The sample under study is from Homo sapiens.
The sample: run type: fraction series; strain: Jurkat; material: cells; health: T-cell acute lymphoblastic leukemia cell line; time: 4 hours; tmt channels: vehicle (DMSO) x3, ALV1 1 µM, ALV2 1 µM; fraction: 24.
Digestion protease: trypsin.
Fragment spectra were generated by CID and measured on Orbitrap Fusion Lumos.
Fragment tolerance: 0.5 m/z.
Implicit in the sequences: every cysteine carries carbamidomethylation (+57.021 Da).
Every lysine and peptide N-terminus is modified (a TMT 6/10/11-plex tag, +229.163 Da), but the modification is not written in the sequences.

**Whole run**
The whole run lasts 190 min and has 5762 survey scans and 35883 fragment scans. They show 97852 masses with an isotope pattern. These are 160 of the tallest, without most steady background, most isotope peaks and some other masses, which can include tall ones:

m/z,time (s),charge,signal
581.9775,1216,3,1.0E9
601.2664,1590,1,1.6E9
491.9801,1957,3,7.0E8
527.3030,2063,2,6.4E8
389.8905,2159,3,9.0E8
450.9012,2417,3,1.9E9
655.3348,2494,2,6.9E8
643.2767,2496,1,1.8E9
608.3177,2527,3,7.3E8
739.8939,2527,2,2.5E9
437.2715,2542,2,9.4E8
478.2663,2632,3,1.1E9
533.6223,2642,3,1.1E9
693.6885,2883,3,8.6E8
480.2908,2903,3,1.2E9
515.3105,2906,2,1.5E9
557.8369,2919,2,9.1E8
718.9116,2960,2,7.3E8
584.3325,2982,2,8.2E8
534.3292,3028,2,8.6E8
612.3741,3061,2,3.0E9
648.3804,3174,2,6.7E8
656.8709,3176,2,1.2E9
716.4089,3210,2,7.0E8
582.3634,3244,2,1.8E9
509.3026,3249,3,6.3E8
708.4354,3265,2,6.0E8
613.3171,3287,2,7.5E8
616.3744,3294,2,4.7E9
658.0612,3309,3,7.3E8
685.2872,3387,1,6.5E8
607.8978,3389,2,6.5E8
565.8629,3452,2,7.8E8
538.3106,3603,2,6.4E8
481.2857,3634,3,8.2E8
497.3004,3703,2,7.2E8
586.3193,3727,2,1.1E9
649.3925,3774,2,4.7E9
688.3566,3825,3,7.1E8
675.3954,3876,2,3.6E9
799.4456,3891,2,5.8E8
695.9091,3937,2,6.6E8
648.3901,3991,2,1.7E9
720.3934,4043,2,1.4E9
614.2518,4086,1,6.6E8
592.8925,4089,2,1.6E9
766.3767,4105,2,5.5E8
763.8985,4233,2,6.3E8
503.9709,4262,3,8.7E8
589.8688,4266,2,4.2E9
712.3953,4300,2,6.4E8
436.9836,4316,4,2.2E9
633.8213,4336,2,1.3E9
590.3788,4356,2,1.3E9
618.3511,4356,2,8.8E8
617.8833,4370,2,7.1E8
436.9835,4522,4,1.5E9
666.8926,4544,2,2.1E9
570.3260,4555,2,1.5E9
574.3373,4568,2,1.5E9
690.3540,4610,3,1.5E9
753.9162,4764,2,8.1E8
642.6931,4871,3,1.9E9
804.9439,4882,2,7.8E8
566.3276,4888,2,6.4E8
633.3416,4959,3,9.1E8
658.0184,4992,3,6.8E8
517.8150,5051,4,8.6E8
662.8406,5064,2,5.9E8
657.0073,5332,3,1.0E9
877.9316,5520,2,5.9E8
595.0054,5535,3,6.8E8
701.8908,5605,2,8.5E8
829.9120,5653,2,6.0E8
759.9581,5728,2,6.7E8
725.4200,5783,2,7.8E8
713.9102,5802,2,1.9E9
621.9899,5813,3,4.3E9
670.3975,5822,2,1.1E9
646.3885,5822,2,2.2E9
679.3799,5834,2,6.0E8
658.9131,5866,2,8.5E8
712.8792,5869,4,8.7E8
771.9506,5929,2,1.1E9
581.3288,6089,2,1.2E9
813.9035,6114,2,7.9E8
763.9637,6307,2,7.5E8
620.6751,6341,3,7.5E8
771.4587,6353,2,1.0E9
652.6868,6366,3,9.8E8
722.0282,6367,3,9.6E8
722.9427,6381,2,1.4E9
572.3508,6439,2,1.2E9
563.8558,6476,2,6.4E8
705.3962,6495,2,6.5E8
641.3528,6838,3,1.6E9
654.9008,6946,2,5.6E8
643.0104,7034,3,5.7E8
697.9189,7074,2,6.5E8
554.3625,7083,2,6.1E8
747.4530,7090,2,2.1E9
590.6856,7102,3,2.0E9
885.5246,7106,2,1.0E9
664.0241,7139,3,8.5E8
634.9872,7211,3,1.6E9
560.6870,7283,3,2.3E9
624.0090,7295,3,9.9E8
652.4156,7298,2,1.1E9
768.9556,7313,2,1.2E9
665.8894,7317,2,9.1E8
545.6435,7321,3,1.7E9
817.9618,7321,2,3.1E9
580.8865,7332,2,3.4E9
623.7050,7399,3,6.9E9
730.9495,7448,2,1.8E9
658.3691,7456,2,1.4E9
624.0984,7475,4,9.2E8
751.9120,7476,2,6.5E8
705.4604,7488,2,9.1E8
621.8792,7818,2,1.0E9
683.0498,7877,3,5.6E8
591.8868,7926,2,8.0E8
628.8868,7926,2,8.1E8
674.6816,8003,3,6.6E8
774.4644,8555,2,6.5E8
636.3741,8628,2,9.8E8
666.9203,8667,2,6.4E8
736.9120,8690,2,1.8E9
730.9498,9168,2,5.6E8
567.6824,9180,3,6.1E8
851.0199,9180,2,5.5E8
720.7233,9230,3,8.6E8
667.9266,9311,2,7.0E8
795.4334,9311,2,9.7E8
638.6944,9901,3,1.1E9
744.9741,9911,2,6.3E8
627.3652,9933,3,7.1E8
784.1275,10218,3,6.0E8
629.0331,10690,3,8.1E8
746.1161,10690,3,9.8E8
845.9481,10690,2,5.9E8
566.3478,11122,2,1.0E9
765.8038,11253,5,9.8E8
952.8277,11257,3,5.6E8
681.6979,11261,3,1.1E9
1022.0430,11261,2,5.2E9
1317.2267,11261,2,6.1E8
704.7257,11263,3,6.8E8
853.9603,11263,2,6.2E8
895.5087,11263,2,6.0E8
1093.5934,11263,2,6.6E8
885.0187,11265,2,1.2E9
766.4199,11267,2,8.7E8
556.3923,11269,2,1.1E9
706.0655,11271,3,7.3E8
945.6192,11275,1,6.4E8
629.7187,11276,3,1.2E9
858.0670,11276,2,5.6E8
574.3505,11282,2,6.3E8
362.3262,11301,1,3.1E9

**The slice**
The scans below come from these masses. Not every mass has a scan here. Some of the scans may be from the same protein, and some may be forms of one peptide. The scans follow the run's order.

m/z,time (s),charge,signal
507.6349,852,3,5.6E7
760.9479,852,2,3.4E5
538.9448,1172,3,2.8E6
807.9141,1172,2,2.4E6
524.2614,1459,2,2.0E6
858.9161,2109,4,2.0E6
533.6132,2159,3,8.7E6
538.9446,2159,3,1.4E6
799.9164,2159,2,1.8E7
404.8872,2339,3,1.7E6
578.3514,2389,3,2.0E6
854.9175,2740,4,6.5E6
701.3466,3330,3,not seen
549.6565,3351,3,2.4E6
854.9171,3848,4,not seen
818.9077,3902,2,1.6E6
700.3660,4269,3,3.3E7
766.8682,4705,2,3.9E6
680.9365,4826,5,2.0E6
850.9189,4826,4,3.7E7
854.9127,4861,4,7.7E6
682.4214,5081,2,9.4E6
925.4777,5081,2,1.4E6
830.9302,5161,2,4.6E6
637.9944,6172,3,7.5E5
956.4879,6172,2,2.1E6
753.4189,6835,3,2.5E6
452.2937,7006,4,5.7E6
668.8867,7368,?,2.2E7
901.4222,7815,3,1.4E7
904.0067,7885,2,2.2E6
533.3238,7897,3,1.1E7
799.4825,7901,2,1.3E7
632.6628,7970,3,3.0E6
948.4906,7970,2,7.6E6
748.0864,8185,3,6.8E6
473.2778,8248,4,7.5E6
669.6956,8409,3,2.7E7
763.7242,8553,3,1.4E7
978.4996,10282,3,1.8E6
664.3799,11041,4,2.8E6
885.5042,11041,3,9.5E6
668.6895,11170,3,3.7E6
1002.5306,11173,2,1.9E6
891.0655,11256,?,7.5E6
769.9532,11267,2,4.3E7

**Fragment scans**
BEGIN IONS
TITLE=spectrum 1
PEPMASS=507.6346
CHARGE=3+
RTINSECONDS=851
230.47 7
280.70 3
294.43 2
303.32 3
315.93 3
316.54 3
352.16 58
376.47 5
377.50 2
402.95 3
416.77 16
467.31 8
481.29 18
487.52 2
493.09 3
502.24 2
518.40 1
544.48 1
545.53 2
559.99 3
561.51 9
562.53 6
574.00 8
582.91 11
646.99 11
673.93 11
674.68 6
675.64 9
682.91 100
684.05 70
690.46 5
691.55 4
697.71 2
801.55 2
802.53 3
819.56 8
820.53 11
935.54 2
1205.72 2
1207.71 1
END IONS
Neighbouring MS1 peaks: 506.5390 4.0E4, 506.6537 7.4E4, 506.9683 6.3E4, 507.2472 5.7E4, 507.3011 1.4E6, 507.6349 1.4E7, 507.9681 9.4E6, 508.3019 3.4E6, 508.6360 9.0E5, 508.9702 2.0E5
Match: KDEEGQK
Conf.: fairly confident, 95%
From: PC4 and SFRS1-interacting protein (PSIP1, O75475)
Explained peaks:
- 352.16: b2++
- 376.47: y1
- 377.50: y1 iso1
- 561.51: y3
- 674.68: a2
- 690.46: y4
- 802.53: y5-NH3
- 819.56: y5

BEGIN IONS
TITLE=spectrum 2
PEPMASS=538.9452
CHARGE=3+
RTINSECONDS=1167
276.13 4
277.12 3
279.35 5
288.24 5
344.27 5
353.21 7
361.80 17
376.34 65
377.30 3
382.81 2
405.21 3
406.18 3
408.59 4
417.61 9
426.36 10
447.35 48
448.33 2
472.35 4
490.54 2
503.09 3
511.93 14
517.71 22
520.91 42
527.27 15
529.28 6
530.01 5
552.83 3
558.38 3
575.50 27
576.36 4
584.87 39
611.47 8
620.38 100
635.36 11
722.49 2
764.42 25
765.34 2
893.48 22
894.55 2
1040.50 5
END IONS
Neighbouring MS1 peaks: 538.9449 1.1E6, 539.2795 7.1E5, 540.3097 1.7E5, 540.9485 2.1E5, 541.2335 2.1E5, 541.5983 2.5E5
Match: QNYEEM(ox)QAK
Conf.: confident, 98%
From: DNA-directed RNA polymerase II subunit GRINL1A (POLR2M, P0CAP2)
Explained peaks:
- 288.24: y3++
- 361.80: y4++
- 376.34: y1
- 377.30: y1 iso1
- 382.81: b4++
- 417.61: y5-H2O++ or y5-NH3++
- 426.36: y5++
- 447.35: y2
- 448.33: y2 iso1
- 472.35: b2
- 511.93: b6-H2O++
- 520.91: b6++
- 558.38: y3-NH3
- 575.50: y3
- 576.36: y3 iso1
- 584.87: b7++
- 611.47: b8-H2O++
- 620.38: b8++
- 635.36: b3
- 722.49: y4
- 764.42: b4
- 765.34: b4 iso1
- 893.48: b5
- 894.55: b5 iso1
- 1040.50: b6

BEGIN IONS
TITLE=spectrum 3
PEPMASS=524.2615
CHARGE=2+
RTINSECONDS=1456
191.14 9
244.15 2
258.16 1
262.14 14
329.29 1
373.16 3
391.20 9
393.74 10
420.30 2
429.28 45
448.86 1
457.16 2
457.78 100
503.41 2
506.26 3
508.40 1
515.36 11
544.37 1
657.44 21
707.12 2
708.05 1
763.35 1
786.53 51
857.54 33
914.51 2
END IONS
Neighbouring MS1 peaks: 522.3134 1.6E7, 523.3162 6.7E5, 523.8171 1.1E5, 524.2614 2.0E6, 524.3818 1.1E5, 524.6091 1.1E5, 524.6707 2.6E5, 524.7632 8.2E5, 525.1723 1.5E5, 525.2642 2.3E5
Match: AQDIEAGD
Conf.: confident, 99%
From: T-complex protein 1 subunit delta (CCT4, P50991)
Explained peaks:
- 191.14: y2
- 262.14: y3
- 373.16: y4-H2O
- 391.20: y4
- 429.28: b2
- 515.36: p-H2O++
- 544.37: b3
- 657.44: b4
- 786.53: b5
- 857.54: b6
- 914.51: b7

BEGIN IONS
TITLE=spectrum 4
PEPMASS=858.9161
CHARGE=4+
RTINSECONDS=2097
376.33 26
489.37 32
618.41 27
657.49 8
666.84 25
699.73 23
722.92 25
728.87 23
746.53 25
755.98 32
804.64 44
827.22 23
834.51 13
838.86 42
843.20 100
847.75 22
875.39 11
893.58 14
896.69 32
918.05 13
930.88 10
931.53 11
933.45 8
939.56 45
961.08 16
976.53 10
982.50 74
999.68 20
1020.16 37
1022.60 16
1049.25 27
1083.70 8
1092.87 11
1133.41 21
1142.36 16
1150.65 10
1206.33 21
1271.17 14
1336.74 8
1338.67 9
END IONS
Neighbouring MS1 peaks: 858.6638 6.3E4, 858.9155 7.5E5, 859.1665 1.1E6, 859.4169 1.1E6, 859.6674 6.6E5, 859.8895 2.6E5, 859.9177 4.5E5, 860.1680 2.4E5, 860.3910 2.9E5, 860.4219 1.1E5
Match: VM(ox)ETSAQSSGDHQEQHVSVQEM(ox)QELK
Conf.: confident, 99%
From: Nucleoprotein TPR (TPR, P12270)
Explained peaks:
- 376.33: y1
- 489.37: y2
- 618.41: y3
- 666.84: b16+++
- 728.87: b18+++
- 746.53: y4
- 804.64: b20+++
- 847.75: b21+++
- 893.58: y5
- 896.69: b22+++
- 930.88: b15++
- 939.56: b23+++
- 982.50: b24+++
- 999.68: b16++
- 1020.16: b25+++
- 1022.60: y6
- 1049.25: b17++
- 1083.70: b18-H2O++
- 1092.87: b18++
- 1142.36: b19++
- 1150.65: y7
- 1206.33: b20++
- 1336.74: y9
- 1338.67: b11

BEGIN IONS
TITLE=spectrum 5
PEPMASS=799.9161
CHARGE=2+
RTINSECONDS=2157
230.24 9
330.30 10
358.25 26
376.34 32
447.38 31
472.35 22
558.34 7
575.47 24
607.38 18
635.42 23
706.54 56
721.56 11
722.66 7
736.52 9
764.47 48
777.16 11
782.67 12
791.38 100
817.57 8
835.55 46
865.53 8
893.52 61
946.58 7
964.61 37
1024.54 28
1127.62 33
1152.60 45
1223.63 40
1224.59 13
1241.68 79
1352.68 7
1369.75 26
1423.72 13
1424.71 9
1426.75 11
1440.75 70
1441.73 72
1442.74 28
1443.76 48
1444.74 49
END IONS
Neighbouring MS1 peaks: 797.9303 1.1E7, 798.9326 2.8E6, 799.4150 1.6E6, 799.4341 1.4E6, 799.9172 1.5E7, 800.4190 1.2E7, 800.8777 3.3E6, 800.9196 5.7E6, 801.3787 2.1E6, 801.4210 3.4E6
Relative to scan 2, the neutral mass is about 16.00 Da lighter. The peaks in common include that scan's b2, b3, b4, b5, y1, y2 and y3. Moved by the same mass: scan 2's b6 to 1024.54, y4 to 706.54.
Match: QNYEEMQAK
Conf.: confident, 99%
From: DNA-directed RNA polymerase II subunit GRINL1A (POLR2M, P0CAP2)
Explained peaks:
- 330.30: a1
- 358.25: b1
- 376.34: y1
- 447.38: y2
- 472.35: b2
- 558.34: y3-NH3
- 575.47: y3
- 607.38: a3
- 635.42: b3
- 706.54: y4
- 736.52: a4
- 764.47: b4
- 791.38: p-H2O++
- 817.57: y5-H2O
- 835.55: y5
- 865.53: a5
- 893.52: b5
- 946.58: y6-H2O
- 964.61: y6
- 1024.54: b6
- 1127.62: y7
- 1152.60: b7
- 1223.63: b8
- 1224.59: b8 iso1
- 1241.68: y8

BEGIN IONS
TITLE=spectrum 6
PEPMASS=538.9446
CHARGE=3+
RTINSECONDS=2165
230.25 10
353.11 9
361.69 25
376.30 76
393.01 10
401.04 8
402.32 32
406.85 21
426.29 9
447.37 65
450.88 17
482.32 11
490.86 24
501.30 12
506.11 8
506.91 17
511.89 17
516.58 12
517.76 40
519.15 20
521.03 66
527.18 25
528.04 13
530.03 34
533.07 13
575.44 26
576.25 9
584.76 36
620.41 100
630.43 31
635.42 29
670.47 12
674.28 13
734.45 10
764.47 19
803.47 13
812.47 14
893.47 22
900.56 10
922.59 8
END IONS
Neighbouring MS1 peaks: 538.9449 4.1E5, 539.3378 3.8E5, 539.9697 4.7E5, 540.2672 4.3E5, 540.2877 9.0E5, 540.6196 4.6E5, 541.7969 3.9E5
The same precursor as scan 2, but 17 min later. The peaks in common include scan 2's b6++, b7++, b8++, y1, y2, y3, y4++ and y5++.
Match: QNYEEM(ox)QAK
Conf.: confident, 99%
From: DNA-directed RNA polymerase II subunit GRINL1A (POLR2M, P0CAP2)
Explained peaks:
- 361.69: y4++
- 376.30: y1
- 426.29: y5++
- 447.37: y2
- 490.86: y6++
- 511.89: b6-H2O++
- 521.03: b6++
- 533.07: p-H2O+++
- 575.44: y3
- 576.25: y3 iso1
- 584.76: b7++
- 620.41: b8++
- 635.42: b3
- 764.47: b4
- 893.47: b5

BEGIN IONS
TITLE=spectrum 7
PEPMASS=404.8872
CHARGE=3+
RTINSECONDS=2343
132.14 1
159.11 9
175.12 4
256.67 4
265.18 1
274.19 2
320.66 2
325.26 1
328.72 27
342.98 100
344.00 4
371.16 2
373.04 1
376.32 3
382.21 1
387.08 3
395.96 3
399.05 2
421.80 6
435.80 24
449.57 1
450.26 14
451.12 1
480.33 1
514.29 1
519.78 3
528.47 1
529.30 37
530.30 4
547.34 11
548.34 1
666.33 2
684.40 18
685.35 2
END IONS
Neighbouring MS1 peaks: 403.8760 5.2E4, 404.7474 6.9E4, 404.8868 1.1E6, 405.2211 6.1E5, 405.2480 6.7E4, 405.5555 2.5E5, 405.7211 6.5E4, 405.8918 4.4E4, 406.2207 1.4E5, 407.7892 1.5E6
Match: GYPHWPAR
Conf.: confident, 99%
From: PC4 and SFRS1-interacting protein (PSIP1, O75475) (or a close relative)
Explained peaks:
- 159.11: Imm-W
- 175.12: y1
- 342.98: b4++
- 435.80: b5++
- 450.26: b2
- 451.12: b2 iso1
- 519.78: b7++
- 529.30: y4
- 530.30: y4 iso1
- 547.34: b3
- 548.34: b3 iso1
- 684.40: b4
- 685.35: b4 iso1

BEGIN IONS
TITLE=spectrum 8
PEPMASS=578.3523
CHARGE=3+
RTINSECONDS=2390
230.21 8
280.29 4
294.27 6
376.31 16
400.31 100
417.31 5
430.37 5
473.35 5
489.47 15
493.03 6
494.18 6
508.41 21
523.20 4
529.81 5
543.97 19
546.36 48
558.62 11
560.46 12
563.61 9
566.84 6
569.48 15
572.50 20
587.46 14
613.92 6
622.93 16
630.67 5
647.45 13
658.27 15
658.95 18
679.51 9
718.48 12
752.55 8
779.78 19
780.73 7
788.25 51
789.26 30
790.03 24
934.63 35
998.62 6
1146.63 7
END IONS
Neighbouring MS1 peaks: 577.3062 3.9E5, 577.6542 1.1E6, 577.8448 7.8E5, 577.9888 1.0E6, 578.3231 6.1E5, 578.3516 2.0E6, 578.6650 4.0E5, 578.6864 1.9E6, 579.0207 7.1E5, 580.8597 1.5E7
Match: KPDSEASALK
Conf.: confident, 99%
From: Chromodomain-helicase-DNA-binding protein 7 (CHD7, Q9P2D1)
Explained peaks:
- 294.27: b1++
- 376.31: y1
- 400.31: b3++
- 489.47: y2
- 508.41: b5++
- 543.97: b6++
- 560.46: y3
- 572.50: p-H2O+++
- 587.46: b1 or b7++
- 613.92: b8-H2O++
- 622.93: b8++
- 647.45: y4
- 679.51: b9++
- 718.48: y5
- 934.63: y7
- 998.62: b5-NH3
- 1146.63: y9

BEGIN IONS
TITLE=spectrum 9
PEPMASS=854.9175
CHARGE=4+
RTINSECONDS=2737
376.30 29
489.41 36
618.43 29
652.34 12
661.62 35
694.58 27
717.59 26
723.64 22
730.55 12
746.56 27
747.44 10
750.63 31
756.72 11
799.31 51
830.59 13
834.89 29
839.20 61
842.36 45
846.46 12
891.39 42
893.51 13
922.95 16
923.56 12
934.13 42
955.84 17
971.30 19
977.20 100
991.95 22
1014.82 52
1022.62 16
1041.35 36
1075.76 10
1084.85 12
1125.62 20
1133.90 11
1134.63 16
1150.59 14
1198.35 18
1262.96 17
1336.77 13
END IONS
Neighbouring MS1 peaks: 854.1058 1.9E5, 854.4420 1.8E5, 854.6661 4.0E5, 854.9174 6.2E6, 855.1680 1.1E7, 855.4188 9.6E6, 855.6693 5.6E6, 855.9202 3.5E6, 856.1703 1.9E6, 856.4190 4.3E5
Relative to scan 4, this peptide measures about 15.99 Da lighter. Recurring here: scan 4's y1, y2, y3, y4, y5, y6 and y9. Moved by the same mass, divided by the ion's charge: that scan's b15++ to 922.95, b16++ to 991.95, b16+++ to 661.62, b17++ to 1041.35, b18++ to 1084.85.
Match: VMETSAQSSGDHQEQHVSVQEM(ox)QELK
Conf.: confident, 99%
From: Nucleoprotein TPR (TPR, P12270)
Explained peaks:
- 376.30: y1
- 489.41: y2
- 618.43: y3
- 661.62: b16+++
- 694.58: b17+++
- 723.64: b18+++
- 730.55: b12++
- 746.56: y4
- 747.44: y4 iso1
- 756.72: y17+++ or b19+++
- 799.31: b20+++
- 830.59: b6-H2O
- 842.36: b21+++
- 891.39: b22+++
- 893.51: y5
- 922.95: b15++
- 934.13: b23+++
- 977.20: b24+++
- 991.95: b16++
- 1014.82: b25+++
- 1022.62: y6
- 1041.35: b17++
- 1075.76: b18-H2O++
- 1084.85: b18++
- 1133.90: y17++ or b19++
- 1150.59: y7 or b9
- 1198.35: b20++
- 1262.96: b21++
- 1336.77: y9

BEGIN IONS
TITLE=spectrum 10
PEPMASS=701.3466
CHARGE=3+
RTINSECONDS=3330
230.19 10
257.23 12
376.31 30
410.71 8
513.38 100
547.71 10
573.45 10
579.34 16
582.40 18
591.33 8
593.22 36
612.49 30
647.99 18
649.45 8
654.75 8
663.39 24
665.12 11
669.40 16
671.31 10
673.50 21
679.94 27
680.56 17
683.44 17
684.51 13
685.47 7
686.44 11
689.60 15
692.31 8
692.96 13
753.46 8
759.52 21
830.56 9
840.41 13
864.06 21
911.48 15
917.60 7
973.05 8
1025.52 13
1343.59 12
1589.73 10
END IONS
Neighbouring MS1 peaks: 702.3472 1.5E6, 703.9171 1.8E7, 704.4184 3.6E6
Match: DAYTCANCSAFVHK
Conf.: confident, 99%
From: A-kinase anchor protein 13 (AKAP13, Q12802)
Explained peaks:
- 257.23: y2++
- 376.31: y1
- 513.38: y2
- 579.34: b3
- 593.22: b8++
- 612.49: y3
- 663.39: b10-H2O++ or b4-NH3
- 753.46: y11-H2O++
- 759.52: y4
- 830.56: y5
- 840.41: b5
- 864.06: b13++
- 911.48: b6
- 917.60: y6
- 1025.52: b7
- 1343.59: b10
- 1589.73: b12

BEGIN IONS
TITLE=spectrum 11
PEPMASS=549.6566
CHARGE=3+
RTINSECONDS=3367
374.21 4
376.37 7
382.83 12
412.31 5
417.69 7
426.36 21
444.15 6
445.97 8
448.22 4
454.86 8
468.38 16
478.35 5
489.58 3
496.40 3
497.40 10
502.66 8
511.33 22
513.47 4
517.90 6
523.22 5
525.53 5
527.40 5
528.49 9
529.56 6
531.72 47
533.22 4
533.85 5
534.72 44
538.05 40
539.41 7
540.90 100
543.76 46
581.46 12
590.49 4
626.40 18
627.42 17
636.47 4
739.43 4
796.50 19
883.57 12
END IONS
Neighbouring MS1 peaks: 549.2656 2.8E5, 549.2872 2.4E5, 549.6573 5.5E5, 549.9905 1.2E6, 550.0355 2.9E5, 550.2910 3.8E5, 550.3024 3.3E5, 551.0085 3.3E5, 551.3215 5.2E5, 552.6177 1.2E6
Match: ALVNHSGLSAPVPR
Conf.: confident, 99%
From: Chromodomain-helicase-DNA-binding protein 7 (CHD7, Q9P2D1)
Explained peaks:
- 382.83: b5++
- 426.36: b6++
- 454.86: b7++
- 468.38: y4
- 513.47: b3
- 539.41: y5
- 543.76: p-H2O+++
- 581.46: b10-H2O++
- 590.49: b10++
- 626.40: y6
- 739.43: y7
- 796.50: y8
- 883.57: y9

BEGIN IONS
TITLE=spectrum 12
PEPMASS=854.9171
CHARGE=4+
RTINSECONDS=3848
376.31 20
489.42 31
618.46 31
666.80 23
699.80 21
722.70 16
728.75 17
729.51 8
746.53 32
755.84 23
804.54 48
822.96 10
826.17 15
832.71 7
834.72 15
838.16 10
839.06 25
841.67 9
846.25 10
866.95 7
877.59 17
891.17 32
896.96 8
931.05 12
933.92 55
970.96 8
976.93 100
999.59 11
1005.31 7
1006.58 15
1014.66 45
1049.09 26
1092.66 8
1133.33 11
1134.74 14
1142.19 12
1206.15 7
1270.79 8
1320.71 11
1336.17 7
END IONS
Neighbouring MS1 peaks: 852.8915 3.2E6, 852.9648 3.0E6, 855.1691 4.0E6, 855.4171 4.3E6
The same precursor as scan 9, but 19 min later. A modification may sit on another residue here, which would move the fragments between the two sites. The peaks in common include that scan's b22+++, b23+++, b24+++, b25+++, y1, y2, y3 and y4.
Match: VM(ox)ETSAQSSGDHQEQHVSVQEMQELK
Conf.: fairly confident, 90%
From: Nucleoprotein TPR (TPR, P12270)
Explained peaks:
- 376.31: y1
- 489.42: y2
- 618.46: y3
- 666.80: b16+++
- 699.80: b17+++
- 728.75: b18+++
- 746.53: y4
- 804.54: b20+++
- 866.95: b14++
- 877.59: y5
- 891.17: b22+++
- 931.05: b15++
- 933.92: b23+++
- 976.93: b24+++
- 999.59: b16++
- 1006.58: y6
- 1014.66: b25+++
- 1049.09: b17++
- 1092.66: b18++
- 1133.33: b19-H2O++
- 1134.74: y7
- 1142.19: b19++
- 1206.15: b20++
- 1270.79: b21++
- 1320.71: y9
- 1336.17: b22++

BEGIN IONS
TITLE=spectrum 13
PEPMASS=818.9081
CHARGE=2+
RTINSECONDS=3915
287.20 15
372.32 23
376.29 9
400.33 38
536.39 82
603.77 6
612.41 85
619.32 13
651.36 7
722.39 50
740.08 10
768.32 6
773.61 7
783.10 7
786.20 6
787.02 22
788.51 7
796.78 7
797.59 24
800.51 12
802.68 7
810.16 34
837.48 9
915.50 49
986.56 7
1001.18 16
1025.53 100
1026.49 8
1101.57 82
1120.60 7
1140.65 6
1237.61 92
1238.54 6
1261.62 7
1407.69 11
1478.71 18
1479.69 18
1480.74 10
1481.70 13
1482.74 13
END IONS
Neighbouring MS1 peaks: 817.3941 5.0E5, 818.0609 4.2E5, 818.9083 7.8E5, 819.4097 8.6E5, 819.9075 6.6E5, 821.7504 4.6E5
Match: GLPN(deam)GMDADCK
Conf.: confident, 99%
From: Pumilio homolog 2 (PUM2, Q8TB72)
Explained peaks:
- 287.20: b1
- 372.32: a2
- 376.29: y1
- 400.33: b2
- 536.39: y2
- 612.41: b4
- 619.32: y9++
- 651.36: y3
- 722.39: y4
- 800.51: b6
- 810.16: p-H2O++
- 837.48: y5
- 915.50: b7
- 986.56: b8
- 1025.53: y7
- 1026.49: y7 iso1
- 1101.57: b9
- 1140.65: y8
- 1237.61: y9
- 1238.54: y9 iso1
- 1261.62: b10

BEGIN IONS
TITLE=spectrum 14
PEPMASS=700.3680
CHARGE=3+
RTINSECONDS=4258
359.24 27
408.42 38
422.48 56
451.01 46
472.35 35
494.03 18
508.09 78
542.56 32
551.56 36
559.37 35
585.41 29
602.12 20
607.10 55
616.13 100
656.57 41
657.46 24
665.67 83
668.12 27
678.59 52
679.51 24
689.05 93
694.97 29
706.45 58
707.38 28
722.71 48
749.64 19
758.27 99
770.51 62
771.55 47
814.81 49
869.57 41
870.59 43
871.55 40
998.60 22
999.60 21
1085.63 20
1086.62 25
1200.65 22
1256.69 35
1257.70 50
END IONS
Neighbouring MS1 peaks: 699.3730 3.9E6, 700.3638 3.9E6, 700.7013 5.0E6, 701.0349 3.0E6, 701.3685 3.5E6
Match: SGQGFHGNSEVNAILSPR
Conf.: confident, 99%
From: Pumilio homolog 2 (PUM2, Q8TB72)
Explained peaks:
- 359.24: y3
- 422.48: b6++
- 451.01: b7++
- 472.35: y4
- 508.09: b8++
- 551.56: b9++
- 559.37: b4
- 585.41: y5
- 616.13: b10++
- 656.57: y6 or b11-H2O++
- 665.67: b11++
- 706.45: b5
- 707.38: b5 iso1
- 722.71: b12++
- 758.27: b13++
- 770.51: y7
- 814.81: b14++
- 869.57: y8
- 998.60: y9
- 1085.63: y10
- 1256.69: y12

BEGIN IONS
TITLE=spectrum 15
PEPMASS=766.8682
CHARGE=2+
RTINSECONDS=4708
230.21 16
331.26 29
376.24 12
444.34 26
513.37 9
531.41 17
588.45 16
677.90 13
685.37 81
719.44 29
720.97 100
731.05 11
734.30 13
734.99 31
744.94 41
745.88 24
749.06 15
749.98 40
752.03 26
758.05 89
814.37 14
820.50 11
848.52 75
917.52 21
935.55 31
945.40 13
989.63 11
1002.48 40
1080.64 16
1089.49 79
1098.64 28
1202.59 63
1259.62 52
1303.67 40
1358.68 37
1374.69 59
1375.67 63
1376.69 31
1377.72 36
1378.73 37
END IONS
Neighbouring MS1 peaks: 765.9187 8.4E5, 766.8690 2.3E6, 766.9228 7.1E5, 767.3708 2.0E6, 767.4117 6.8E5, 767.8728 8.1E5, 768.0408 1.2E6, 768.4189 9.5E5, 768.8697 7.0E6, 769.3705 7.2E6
Match: unknown

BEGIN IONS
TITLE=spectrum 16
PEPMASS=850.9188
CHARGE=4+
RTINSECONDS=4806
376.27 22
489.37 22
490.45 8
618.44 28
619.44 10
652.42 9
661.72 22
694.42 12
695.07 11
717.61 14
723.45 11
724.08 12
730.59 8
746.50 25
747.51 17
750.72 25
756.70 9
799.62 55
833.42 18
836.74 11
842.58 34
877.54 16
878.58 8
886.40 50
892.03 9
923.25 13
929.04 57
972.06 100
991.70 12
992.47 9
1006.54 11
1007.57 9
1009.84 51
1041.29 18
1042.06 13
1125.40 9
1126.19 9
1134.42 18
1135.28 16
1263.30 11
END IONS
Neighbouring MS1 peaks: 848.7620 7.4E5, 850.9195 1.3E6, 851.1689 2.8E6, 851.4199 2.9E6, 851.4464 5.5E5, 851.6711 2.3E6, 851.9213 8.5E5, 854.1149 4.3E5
Against scan 12, the neutral mass is about 15.99 Da lighter. Recurring here: that scan's y1, y2, y3, y4, y5 and y6. Moved by the same mass, divided by the ion's charge: scan 12's b15++ to 923.25, b16++ to 991.70, b17++ to 1041.29, b18+++ to 723.45.
Match: VMETSAQSSGDHQEQHVSVQEMQELK
Conf.: confident, 99%
From: Nucleoprotein TPR (TPR, P12270)
Explained peaks:
- 376.27: y1
- 489.37: y2
- 490.45: y2 iso1
- 618.44: y3
- 619.44: y3 iso1
- 723.45: b18+++
- 730.59: b12++
- 746.50: y4
- 756.70: b19+++
- 877.54: y5
- 878.58: y5 iso1
- 923.25: b15++
- 991.70: b16++
- 1006.54: y6
- 1007.57: y6 iso1
- 1041.29: b17++
- 1126.19: y17++
- 1134.42: b19++ or y7

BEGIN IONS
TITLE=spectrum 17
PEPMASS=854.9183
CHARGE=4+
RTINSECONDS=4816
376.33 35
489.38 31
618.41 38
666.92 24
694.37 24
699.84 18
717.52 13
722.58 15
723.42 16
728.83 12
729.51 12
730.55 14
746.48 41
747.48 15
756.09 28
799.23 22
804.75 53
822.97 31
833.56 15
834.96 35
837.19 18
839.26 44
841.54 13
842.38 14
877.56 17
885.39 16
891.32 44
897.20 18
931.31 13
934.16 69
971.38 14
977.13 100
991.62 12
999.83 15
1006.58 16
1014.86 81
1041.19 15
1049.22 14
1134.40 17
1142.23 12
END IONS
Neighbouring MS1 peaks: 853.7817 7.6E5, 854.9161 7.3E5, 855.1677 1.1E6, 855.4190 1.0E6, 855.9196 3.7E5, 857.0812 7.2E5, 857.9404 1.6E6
Same precursor as scan 9, but 35 min later. A modification may sit on another residue here, which would move the fragments between the two sites. Shared peaks include scan 9's b22+++, b23+++, b24+++, b25+++, y1, y2, y3 and y4.
Match: VM(ox)ETSAQSSGDHQEQHVSVQEMQELK
Conf.: fairly confident, 90%
From: Nucleoprotein TPR (TPR, P12270)
Explained peaks:
- 376.33: y1
- 489.38: y2
- 618.41: y3
- 666.92: b16+++
- 699.84: b17+++
- 728.83: b18+++
- 729.51: y4-NH3 or b12-H2O++
- 746.48: y4
- 747.48: y4 iso1
- 804.75: b20+++
- 877.56: y5
- 891.32: b22+++
- 931.31: b15++
- 934.16: b23+++
- 977.13: b24+++
- 999.83: b16++
- 1006.58: y6
- 1014.86: b25+++
- 1049.22: b17++
- 1142.23: b19++

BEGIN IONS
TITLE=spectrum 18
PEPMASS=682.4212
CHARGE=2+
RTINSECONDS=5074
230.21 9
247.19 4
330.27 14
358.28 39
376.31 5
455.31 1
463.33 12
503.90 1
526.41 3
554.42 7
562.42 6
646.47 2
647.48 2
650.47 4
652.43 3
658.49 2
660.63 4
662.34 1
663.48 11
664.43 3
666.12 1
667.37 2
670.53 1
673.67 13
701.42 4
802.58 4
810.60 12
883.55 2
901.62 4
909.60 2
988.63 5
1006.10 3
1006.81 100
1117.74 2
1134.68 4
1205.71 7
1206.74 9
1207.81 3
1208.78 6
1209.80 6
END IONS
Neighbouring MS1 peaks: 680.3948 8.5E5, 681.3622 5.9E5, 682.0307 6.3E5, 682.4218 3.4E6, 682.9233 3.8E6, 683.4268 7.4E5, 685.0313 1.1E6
Match: QPVFTVSK
Conf.: confident, 99%
From: BCL-6 corepressor (BCOR, Q6W2J9)
Explained peaks:
- 330.27: a1
- 358.28: b1
- 376.31: y1
- 455.31: b2
- 463.33: y2
- 526.41: a3
- 554.42: b3
- 562.42: y3
- 646.47: y4-NH3
- 663.48: y4
- 664.43: y4 iso1
- 673.67: p-H2O++
- 701.42: b4
- 802.58: b5
- 810.60: y5
- 883.55: b6-H2O
- 901.62: b6
- 909.60: y6
- 1006.81: y7

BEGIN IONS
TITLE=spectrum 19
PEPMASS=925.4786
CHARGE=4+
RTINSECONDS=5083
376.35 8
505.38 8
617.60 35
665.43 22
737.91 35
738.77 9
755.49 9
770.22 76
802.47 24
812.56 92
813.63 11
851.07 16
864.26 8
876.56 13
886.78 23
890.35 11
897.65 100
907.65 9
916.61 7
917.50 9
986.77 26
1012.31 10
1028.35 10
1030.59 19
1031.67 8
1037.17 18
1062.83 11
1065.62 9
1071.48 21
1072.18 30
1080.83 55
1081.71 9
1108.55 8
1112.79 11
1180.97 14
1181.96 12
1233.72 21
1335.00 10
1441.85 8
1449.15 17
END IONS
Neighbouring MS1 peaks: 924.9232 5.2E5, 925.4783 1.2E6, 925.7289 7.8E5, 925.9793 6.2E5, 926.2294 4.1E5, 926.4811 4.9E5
Match: STLESEKPGSPEAAETSPPSNIIDHCEK selected as M+1
Conf.: confident, 98%
From: Remodeling and spacing factor 1 (RSF1, Q96T23)
Explained peaks:
- 376.35: y1
- 505.38: y2
- 617.60: b7++
- 665.43: y3
- 737.91: b10++
- 770.22: y11++
- 802.47: y4
- 851.07: b12++
- 864.26: y13++
- 876.56: b6
- 886.78: b13++
- 917.50: y5
- 986.77: b15++
- 1030.59: y6
- 1031.67: y6 iso1
- 1037.17: b16++
- 1065.62: b26+++
- 1080.83: b17++
- 1108.55: b27+++
- 1112.79: y18++
- 1233.72: b7
- 1335.00: b22++
- 1441.85: y10
- 1449.15: b24++

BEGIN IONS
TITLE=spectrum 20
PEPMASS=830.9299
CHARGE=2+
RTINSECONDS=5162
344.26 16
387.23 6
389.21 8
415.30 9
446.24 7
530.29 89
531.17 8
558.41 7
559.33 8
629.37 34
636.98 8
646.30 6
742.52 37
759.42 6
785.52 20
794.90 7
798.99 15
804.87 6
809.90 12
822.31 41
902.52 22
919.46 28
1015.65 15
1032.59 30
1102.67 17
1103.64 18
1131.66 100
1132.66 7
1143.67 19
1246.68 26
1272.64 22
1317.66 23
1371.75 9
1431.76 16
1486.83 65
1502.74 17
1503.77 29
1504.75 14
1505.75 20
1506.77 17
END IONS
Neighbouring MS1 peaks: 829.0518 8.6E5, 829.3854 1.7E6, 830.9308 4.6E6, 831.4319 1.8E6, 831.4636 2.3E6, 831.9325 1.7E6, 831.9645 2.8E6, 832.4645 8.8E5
Match: NADVICLQEVDR
Conf.: confident, 99%
From: 2',5'-phosphodiesterase 12 (PDE12, Q6L8Q7)
Explained peaks:
- 344.26: b1
- 387.23: a2
- 389.21: y3
- 415.30: b2
- 530.29: b3
- 531.17: b3 iso1
- 629.37: b4
- 646.30: y5
- 742.52: b5
- 759.42: y6
- 822.31: p-H2O++
- 902.52: b6
- 919.46: y7
- 1015.65: b7
- 1032.59: y8
- 1131.66: y9
- 1132.66: y9 iso1
- 1143.67: b8
- 1246.68: y10
- 1272.64: b9
- 1317.66: y11
- 1371.75: b10
- 1486.83: b11

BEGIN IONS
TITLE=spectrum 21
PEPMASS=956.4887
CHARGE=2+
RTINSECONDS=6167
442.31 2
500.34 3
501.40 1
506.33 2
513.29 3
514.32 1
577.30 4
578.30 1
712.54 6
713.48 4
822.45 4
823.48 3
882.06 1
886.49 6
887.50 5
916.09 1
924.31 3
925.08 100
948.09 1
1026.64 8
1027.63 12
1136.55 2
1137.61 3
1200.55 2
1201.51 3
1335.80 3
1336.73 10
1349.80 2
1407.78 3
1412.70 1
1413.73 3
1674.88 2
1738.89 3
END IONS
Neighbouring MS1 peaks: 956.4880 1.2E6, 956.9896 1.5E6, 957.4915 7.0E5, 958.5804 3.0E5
Match: M(ox)EAPPDGAADLVPLDR
Conf.: fairly confident, 90%
From: Calmodulin-regulated spectrin-associated protein 1 (CAMSAP1, Q5T5Y3)
Explained peaks:
- 500.34: y4
- 501.40: y4 iso1
- 506.33: b2
- 577.30: b3
- 578.30: b3 iso1
- 712.54: y6
- 886.49: b6
- 1026.64: y10
- 1200.55: b10
- 1335.80: y13
- 1412.70: b12

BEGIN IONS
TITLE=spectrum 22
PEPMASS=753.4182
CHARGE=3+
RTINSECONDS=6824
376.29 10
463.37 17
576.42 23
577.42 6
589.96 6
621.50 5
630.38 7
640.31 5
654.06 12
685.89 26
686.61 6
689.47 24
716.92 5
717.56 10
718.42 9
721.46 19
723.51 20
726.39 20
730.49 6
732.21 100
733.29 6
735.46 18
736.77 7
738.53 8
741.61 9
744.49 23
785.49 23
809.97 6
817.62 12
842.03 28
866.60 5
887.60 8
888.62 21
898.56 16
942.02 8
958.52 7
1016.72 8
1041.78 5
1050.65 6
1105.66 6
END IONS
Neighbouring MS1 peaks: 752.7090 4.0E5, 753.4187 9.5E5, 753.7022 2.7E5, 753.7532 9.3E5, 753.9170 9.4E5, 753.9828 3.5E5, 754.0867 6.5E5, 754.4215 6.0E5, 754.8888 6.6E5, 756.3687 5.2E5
Match: GLECVVAM(ox)HQAQLISK
Conf.: confident, 99%
From: Eukaryotic translation initiation factor 5 (EIF5, P55010)
Explained peaks:
- 376.29: y1
- 463.37: y2
- 576.42: y3
- 685.89: b10++
- 686.61: y10++
- 689.47: y4 or b4
- 721.46: b11++
- 785.49: y12++ or b12++
- 817.62: y5
- 842.03: b13++
- 887.60: b6
- 888.62: y6
- 898.56: b14++
- 942.02: b15++
- 958.52: b7
- 1016.72: y7
- 1105.66: b8

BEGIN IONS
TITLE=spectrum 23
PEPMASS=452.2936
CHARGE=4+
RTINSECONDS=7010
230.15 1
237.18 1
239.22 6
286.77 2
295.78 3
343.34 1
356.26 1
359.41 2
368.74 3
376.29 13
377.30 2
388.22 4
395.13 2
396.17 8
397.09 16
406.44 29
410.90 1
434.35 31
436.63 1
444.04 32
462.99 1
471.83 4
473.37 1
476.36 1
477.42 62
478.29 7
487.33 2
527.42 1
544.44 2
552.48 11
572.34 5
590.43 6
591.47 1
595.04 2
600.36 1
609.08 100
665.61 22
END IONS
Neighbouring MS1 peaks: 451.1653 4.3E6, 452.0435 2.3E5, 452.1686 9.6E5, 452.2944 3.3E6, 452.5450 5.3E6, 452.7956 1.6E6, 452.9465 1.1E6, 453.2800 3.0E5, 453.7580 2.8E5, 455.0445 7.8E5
Match: LLAHRPWLITK
Conf.: confident, 99%
From: Sestrin-2 (SESN2, P58004) (or a close relative)
Explained peaks:
- 239.22: y2++
- 295.78: y3++
- 376.29: y1
- 377.30: y1 iso1
- 406.44: b8+++
- 444.04: b9+++
- 477.42: y2
- 478.29: y2 iso1
- 552.48: b7++
- 590.43: y3
- 591.47: y3 iso1
- 609.08: b8++
- 665.61: b9++

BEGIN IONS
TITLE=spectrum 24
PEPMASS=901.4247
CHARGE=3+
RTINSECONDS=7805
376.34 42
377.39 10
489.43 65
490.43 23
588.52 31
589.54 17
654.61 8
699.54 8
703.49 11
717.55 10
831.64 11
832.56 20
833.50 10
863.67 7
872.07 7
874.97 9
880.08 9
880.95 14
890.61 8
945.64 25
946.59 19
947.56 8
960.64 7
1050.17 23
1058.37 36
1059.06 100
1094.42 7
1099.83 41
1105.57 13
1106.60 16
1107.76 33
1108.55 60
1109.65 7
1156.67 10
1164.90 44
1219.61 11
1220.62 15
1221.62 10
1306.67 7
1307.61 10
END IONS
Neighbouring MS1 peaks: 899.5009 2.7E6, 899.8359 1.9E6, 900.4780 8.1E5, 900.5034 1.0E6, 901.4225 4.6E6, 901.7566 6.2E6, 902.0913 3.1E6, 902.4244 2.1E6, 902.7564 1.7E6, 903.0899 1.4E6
Match: GTWEELCNSCEM(ox)ENEVLK
Conf.: confident, 99%
From: Fatty acid CoA ligase Acsl3 (ACSL3, O95573)
Explained peaks:
- 376.34: y1
- 377.39: y1 iso1
- 489.43: y2
- 490.43: y2 iso1
- 588.52: y3
- 703.49: b4
- 717.55: y4
- 831.64: y5
- 832.56: b5
- 833.50: b5 iso1
- 872.07: b12++
- 945.64: b6
- 946.59: b6 iso1
- 960.64: y6
- 1058.37: b15++
- 1105.57: b7
- 1107.76: y7 or b16++
- 1219.61: b8
- 1306.67: b9

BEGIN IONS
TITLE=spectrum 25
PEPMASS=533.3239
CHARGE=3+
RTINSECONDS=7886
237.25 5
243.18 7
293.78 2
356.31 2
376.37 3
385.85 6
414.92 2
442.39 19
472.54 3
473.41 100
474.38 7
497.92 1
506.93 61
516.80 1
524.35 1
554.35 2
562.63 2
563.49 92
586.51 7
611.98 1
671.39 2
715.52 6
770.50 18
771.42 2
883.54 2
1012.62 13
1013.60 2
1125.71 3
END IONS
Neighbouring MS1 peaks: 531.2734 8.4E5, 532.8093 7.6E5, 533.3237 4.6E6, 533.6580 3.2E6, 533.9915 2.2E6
Match: ADPTGVLELPK
Conf.: confident, 99%
From: Transcription factor E2F4 (E2F4, Q16254)
Explained peaks:
- 237.25: y2++
- 293.78: y3++
- 376.37: y1
- 385.85: b6++
- 442.39: b7++
- 473.41: y2
- 474.38: y2 iso1
- 506.93: b8++
- 563.49: b9++
- 586.51: y3
- 671.39: b5
- 715.52: y4
- 770.50: b6
- 771.42: b6 iso1
- 883.54: b7
- 1012.62: b8
- 1013.60: b8 iso1
- 1125.71: b9

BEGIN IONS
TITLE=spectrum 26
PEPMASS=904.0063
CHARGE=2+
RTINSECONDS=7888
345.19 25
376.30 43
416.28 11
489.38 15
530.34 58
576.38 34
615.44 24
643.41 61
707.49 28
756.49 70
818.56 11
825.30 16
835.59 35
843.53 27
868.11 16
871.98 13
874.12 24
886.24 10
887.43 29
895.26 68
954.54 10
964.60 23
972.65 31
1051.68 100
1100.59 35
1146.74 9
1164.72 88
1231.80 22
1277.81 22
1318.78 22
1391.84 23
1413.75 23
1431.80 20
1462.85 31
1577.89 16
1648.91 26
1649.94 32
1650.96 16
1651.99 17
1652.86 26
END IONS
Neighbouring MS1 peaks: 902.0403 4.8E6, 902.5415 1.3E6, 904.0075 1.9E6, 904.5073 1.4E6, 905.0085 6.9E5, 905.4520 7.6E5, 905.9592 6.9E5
Match: DANILSEQMSLK
Conf.: confident, 99%
From: Calmodulin-regulated spectrin-associated protein 1 (CAMSAP1, Q5T5Y3)
Explained peaks:
- 345.19: b1
- 376.30: y1
- 416.28: b2
- 489.38: y2
- 530.34: b3
- 576.38: y3
- 615.44: a4
- 643.41: b4
- 707.49: y4
- 756.49: b5
- 818.56: y5-NH3
- 835.59: y5
- 843.53: b6
- 895.26: p-H2O++
- 954.54: b7-H2O
- 964.60: y6
- 972.65: b7
- 1051.68: y7
- 1100.59: b8
- 1146.74: y8-H2O
- 1164.72: y8
- 1231.80: b9
- 1277.81: y9
- 1318.78: b10
- 1391.84: y10
- 1413.75: b11-H2O
- 1431.80: b11
- 1462.85: y11

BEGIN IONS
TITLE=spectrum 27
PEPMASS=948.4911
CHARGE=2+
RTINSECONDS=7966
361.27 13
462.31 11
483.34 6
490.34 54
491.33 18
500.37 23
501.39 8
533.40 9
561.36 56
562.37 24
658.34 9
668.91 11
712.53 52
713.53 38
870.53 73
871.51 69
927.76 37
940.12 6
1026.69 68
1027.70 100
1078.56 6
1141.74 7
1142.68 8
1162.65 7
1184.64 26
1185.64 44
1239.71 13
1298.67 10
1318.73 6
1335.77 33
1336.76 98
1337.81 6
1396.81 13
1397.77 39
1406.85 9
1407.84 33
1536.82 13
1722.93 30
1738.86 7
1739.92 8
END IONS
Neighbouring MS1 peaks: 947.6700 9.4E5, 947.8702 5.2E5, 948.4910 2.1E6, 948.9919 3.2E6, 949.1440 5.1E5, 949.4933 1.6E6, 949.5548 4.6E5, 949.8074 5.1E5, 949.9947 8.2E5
Against scan 21, this peptide measures about 16.00 Da lighter. Recurring here: that scan's y4, y6, y10 and y13. Moved by the same mass: that scan's b2 to 490.34, b3 to 561.36, b6 to 870.53, b10 to 1184.64, b12 to 1396.81.
Match: MEAPPDGAADLVPLDR
Conf.: confident, 99%
From: Calmodulin-regulated spectrin-associated protein 1 (CAMSAP1, Q5T5Y3)
Explained peaks:
- 361.27: b1
- 462.31: a2
- 483.34: y4-NH3
- 490.34: b2
- 491.33: b2 iso1
- 500.37: y4
- 501.39: y4 iso1
- 533.40: a3
- 561.36: b3
- 562.37: b3 iso1
- 658.34: b4
- 712.53: y6
- 870.53: b6
- 1026.69: y10
- 1141.74: y11
- 1184.64: b10
- 1318.73: y13-NH3
- 1335.77: y13
- 1396.81: b12
- 1406.85: y14

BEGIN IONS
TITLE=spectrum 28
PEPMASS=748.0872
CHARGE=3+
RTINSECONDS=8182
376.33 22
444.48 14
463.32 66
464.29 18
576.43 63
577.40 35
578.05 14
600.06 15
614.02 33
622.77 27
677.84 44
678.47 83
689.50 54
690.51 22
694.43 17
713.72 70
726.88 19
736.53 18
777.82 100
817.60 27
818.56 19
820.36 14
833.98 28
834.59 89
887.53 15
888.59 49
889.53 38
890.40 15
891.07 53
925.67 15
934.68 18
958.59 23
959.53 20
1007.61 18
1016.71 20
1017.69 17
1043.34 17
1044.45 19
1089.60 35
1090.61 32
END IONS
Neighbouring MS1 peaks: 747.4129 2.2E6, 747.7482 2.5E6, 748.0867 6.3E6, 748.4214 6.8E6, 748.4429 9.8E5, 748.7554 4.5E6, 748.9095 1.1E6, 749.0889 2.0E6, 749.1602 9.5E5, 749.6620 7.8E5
Against scan 22, the neutral mass is about 15.99 Da lighter. Shared peaks include scan 22's b6, b7, y1, y2, y3, y5, y6 and y7. Moved by the same mass, divided by the ion's charge: that scan's b8 to 1089.60, b10++ to 677.84, b11++ to 713.72, b13++ to 833.98, y10++ to 678.47.
Match: GLECVVAMHQAQLISK
Conf.: confident, 99%
From: Eukaryotic translation initiation factor 5 (EIF5, P55010)
Explained peaks:
- 376.33: y1
- 463.32: y2
- 464.29: y2 iso1
- 576.43: y3
- 614.02: b9++
- 677.84: b10++
- 678.47: y10++
- 689.50: y4
- 690.51: y4 iso1
- 713.72: b11++
- 777.82: y12++ or b12++
- 817.60: y5
- 833.98: b13++
- 887.53: b6
- 888.59: y6
- 958.59: b7
- 1016.71: y7
- 1017.69: y7 iso1
- 1089.60: b8

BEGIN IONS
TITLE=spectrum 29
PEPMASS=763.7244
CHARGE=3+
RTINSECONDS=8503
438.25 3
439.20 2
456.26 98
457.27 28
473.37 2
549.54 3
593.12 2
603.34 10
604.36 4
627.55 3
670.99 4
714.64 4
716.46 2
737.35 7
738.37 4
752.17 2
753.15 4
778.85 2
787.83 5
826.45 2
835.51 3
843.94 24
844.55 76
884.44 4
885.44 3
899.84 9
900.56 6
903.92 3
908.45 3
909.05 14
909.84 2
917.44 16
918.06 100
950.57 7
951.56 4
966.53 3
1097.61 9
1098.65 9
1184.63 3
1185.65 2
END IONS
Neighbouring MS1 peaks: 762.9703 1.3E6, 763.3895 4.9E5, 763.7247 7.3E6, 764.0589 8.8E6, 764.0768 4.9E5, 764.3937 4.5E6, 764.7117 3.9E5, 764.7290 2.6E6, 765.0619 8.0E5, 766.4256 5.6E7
Match: SASSTSSLFSSSSQLFPPSR
Conf.: fairly confident, 90%
From: Pumilio homolog 2 (PUM2, Q8TB72)
Explained peaks:
- 438.25: y4-H2O
- 456.26: y4
- 603.34: y5
- 604.36: y5 iso1
- 716.46: y6
- 826.45: y7-H2O
- 843.94: b15++
- 844.55: y7
- 917.44: b16++
- 950.57: b8
- 1097.61: b9
- 1184.63: b10
- 1185.65: b10 iso1

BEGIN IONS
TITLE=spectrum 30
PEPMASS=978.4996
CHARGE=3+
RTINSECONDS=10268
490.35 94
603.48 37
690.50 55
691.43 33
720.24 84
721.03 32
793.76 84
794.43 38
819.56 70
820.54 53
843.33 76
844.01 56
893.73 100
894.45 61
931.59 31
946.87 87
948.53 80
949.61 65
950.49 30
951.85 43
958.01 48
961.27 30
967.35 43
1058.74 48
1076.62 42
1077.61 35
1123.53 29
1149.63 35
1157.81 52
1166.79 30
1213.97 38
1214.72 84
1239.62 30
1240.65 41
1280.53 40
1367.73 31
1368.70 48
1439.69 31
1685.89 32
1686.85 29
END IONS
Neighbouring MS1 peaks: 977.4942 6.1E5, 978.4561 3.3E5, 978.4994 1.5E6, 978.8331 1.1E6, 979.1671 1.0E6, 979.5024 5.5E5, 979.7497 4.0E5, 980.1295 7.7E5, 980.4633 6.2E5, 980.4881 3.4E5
Match: TSTSNVEQYQAM(ox)VTSLEESLNK
Conf.: fairly confident, 90%
From: Nucleoprotein TPR (TPR, P12270)
Explained peaks:
- 490.35: y2
- 603.48: y3
- 690.50: y4
- 691.43: y4 iso1
- 720.24: b11++
- 793.76: b12++
- 819.56: y5
- 843.33: b13++
- 893.73: b14++
- 948.53: y6 or b7
- 1076.62: b8
- 1077.61: b8 iso1
- 1239.62: b9
- 1367.73: b10

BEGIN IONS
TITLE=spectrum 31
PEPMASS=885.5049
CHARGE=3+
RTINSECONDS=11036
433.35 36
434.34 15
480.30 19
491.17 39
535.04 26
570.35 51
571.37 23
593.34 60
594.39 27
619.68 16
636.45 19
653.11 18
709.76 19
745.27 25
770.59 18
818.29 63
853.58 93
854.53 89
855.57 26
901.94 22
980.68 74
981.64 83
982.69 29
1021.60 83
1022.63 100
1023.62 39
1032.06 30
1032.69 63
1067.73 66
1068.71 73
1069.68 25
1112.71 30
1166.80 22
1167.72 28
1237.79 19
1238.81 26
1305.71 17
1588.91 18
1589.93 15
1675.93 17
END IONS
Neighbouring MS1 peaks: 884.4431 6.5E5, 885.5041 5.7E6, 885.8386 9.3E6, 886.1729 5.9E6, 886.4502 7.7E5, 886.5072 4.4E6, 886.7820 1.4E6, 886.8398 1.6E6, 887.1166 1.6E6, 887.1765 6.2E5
Match: SYLPYPAPEGIAVSPLSLHGK
Conf.: confident, 99%
From: BCL-6 corepressor (BCOR, Q6W2J9)
Explained peaks:
- 433.35: y2
- 480.30: b2
- 491.17: y7++
- 570.35: y3
- 571.37: y3 iso1
- 593.34: b3
- 594.39: b3 iso1
- 619.68: y10++
- 653.11: b10++
- 709.76: b11++
- 745.27: b12++
- 770.59: y5
- 901.94: y16++
- 980.68: y7
- 1021.60: b7
- 1022.63: y18-H2O++
- 1032.06: y18++
- 1067.73: y8
- 1166.80: y9
- 1237.79: y10

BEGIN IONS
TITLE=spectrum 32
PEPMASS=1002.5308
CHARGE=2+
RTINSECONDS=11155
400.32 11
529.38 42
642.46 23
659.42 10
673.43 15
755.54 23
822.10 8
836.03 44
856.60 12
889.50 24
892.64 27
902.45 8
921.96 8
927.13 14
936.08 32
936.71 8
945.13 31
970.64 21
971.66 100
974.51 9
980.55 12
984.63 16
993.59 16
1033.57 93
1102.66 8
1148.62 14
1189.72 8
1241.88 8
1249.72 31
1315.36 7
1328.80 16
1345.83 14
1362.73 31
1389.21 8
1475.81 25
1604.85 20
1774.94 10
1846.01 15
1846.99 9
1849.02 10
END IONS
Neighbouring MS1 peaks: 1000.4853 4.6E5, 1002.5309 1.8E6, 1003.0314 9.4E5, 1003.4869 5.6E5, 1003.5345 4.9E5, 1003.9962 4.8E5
Match: GIEILTDMSRPVELSD
Conf.: confident, 99%
From: T-complex protein 1 subunit delta (CCT4, P50991)
Explained peaks:
- 400.32: b2
- 529.38: b3
- 642.46: b4
- 659.42: y6
- 755.54: b5
- 836.03: b13++
- 856.60: b6
- 892.64: b14++
- 902.45: y8
- 936.08: b15++
- 971.66: b7
- 993.59: p-H2O++
- 1033.57: y9
- 1102.66: b8
- 1148.62: y10
- 1189.72: b9
- 1249.72: y11
- 1328.80: b10-NH3
- 1345.83: b10
- 1362.73: y12
- 1475.81: y13
- 1604.85: y14

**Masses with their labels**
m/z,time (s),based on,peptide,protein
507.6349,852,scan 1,KDEEGQK,PSIP1
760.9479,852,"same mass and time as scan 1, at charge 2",KDEEGQK,PSIP1
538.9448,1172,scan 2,QNYEEM(ox)QAK,POLR2M
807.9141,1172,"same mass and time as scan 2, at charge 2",QNYEEM(ox)QAK,POLR2M
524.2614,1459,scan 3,AQDIEAGD,CCT4
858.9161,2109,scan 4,VM(ox)ETSAQSSGDHQEQHVSVQEM(ox)QELK,TPR
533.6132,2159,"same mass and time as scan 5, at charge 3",QNYEEMQAK,POLR2M
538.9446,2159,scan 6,QNYEEM(ox)QAK,POLR2M
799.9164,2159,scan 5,QNYEEMQAK,POLR2M
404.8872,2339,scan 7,GYPHWPAR,PSIP1 (or a close relative)
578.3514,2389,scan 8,KPDSEASALK,CHD7
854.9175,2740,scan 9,VMETSAQSSGDHQEQHVSVQEM(ox)QELK,TPR
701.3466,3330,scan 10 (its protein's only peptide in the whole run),DAYTCANCSAFVHK,AKAP13 (rests on one peptide)
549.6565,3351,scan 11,ALVNHSGLSAPVPR,CHD7
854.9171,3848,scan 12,VM(ox)ETSAQSSGDHQEQHVSVQEMQELK,TPR
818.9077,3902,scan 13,GLPN(deam)GMDADCK,PUM2
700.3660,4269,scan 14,SGQGFHGNSEVNAILSPR,PUM2
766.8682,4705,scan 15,unlabelled,-
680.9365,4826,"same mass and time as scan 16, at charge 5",VMETSAQSSGDHQEQHVSVQEMQELK,TPR
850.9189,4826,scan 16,VMETSAQSSGDHQEQHVSVQEMQELK,TPR
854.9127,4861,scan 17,VM(ox)ETSAQSSGDHQEQHVSVQEMQELK,TPR
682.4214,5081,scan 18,QPVFTVSK,BCOR
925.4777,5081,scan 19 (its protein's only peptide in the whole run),STLESEKPGSPEAAETSPPSNIIDHCEK selected as M+1,RSF1 (rests on one peptide)
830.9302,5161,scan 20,NADVICLQEVDR,PDE12
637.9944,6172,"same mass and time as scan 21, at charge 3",M(ox)EAPPDGAADLVPLDR,CAMSAP1
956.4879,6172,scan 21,M(ox)EAPPDGAADLVPLDR,CAMSAP1
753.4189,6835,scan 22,GLECVVAM(ox)HQAQLISK,EIF5
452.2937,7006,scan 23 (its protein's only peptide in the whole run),LLAHRPWLITK,SESN2 (or a close relative) (rests on one peptide)
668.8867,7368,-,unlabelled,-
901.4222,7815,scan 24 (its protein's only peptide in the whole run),GTWEELCNSCEM(ox)ENEVLK,ACSL3 (rests on one peptide)
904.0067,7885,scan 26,DANILSEQMSLK,CAMSAP1
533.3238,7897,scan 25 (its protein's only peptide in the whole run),ADPTGVLELPK,E2F4 (rests on one peptide)
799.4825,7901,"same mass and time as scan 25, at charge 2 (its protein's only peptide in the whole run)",ADPTGVLELPK,E2F4 (rests on one peptide)
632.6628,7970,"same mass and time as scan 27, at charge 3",MEAPPDGAADLVPLDR,CAMSAP1
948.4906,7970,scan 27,MEAPPDGAADLVPLDR,CAMSAP1
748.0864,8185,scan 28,GLECVVAMHQAQLISK,EIF5
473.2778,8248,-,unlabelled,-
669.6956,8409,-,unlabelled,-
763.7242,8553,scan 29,SASSTSSLFSSSSQLFPPSR,PUM2
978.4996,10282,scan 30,TSTSNVEQYQAM(ox)VTSLEESLNK,TPR
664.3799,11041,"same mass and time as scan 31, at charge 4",SYLPYPAPEGIAVSPLSLHGK,BCOR
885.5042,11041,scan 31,SYLPYPAPEGIAVSPLSLHGK,BCOR
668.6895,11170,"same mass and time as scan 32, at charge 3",GIEILTDMSRPVELSD,CCT4
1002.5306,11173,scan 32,GIEILTDMSRPVELSD,CCT4
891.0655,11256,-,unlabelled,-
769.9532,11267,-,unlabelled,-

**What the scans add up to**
- Scans 1 and 7: 2 peptides of PC4 and SFRS1-interacting protein (PSIP1, O75475). These scans cover residues 17-24 and 233-239 of its 530 residues. 1 of the peptides could also come from a close relative.
- Scans 3 and 32: 2 peptides of T-complex protein 1 subunit delta (CCT4, P50991). These scans cover residues 97-104 and 144-159 of its 539 residues.
- Scans 4, 9, 12, 16, 17 and 30: 2 peptides of Nucleoprotein TPR (TPR, P12270). These scans cover residues 957-978 and 1455-1480 of its 2363 residues.
- Scans 8 and 11: 2 peptides of Chromodomain-helicase-DNA-binding protein 7 (CHD7, Q9P2D1). These scans cover residues 702-711 and 1678-1691 of its 2997 residues.
- Scans 13, 14 and 29: 3 peptides of Pumilio homolog 2 (PUM2, Q8TB72). These scans cover residues 67-84, 160-170 and 675-694 of its 1066 residues.
- Scans 18 and 31: 2 peptides of BCL-6 corepressor (BCOR, Q6W2J9). These scans cover residues 656-676 and 873-880 of its 1755 residues.
- Scans 21, 26 and 27: 2 peptides of Calmodulin-regulated spectrin-associated protein 1 (CAMSAP1, Q5T5Y3). These scans cover residues 16-31 and 1187-1198 of its 1602 residues.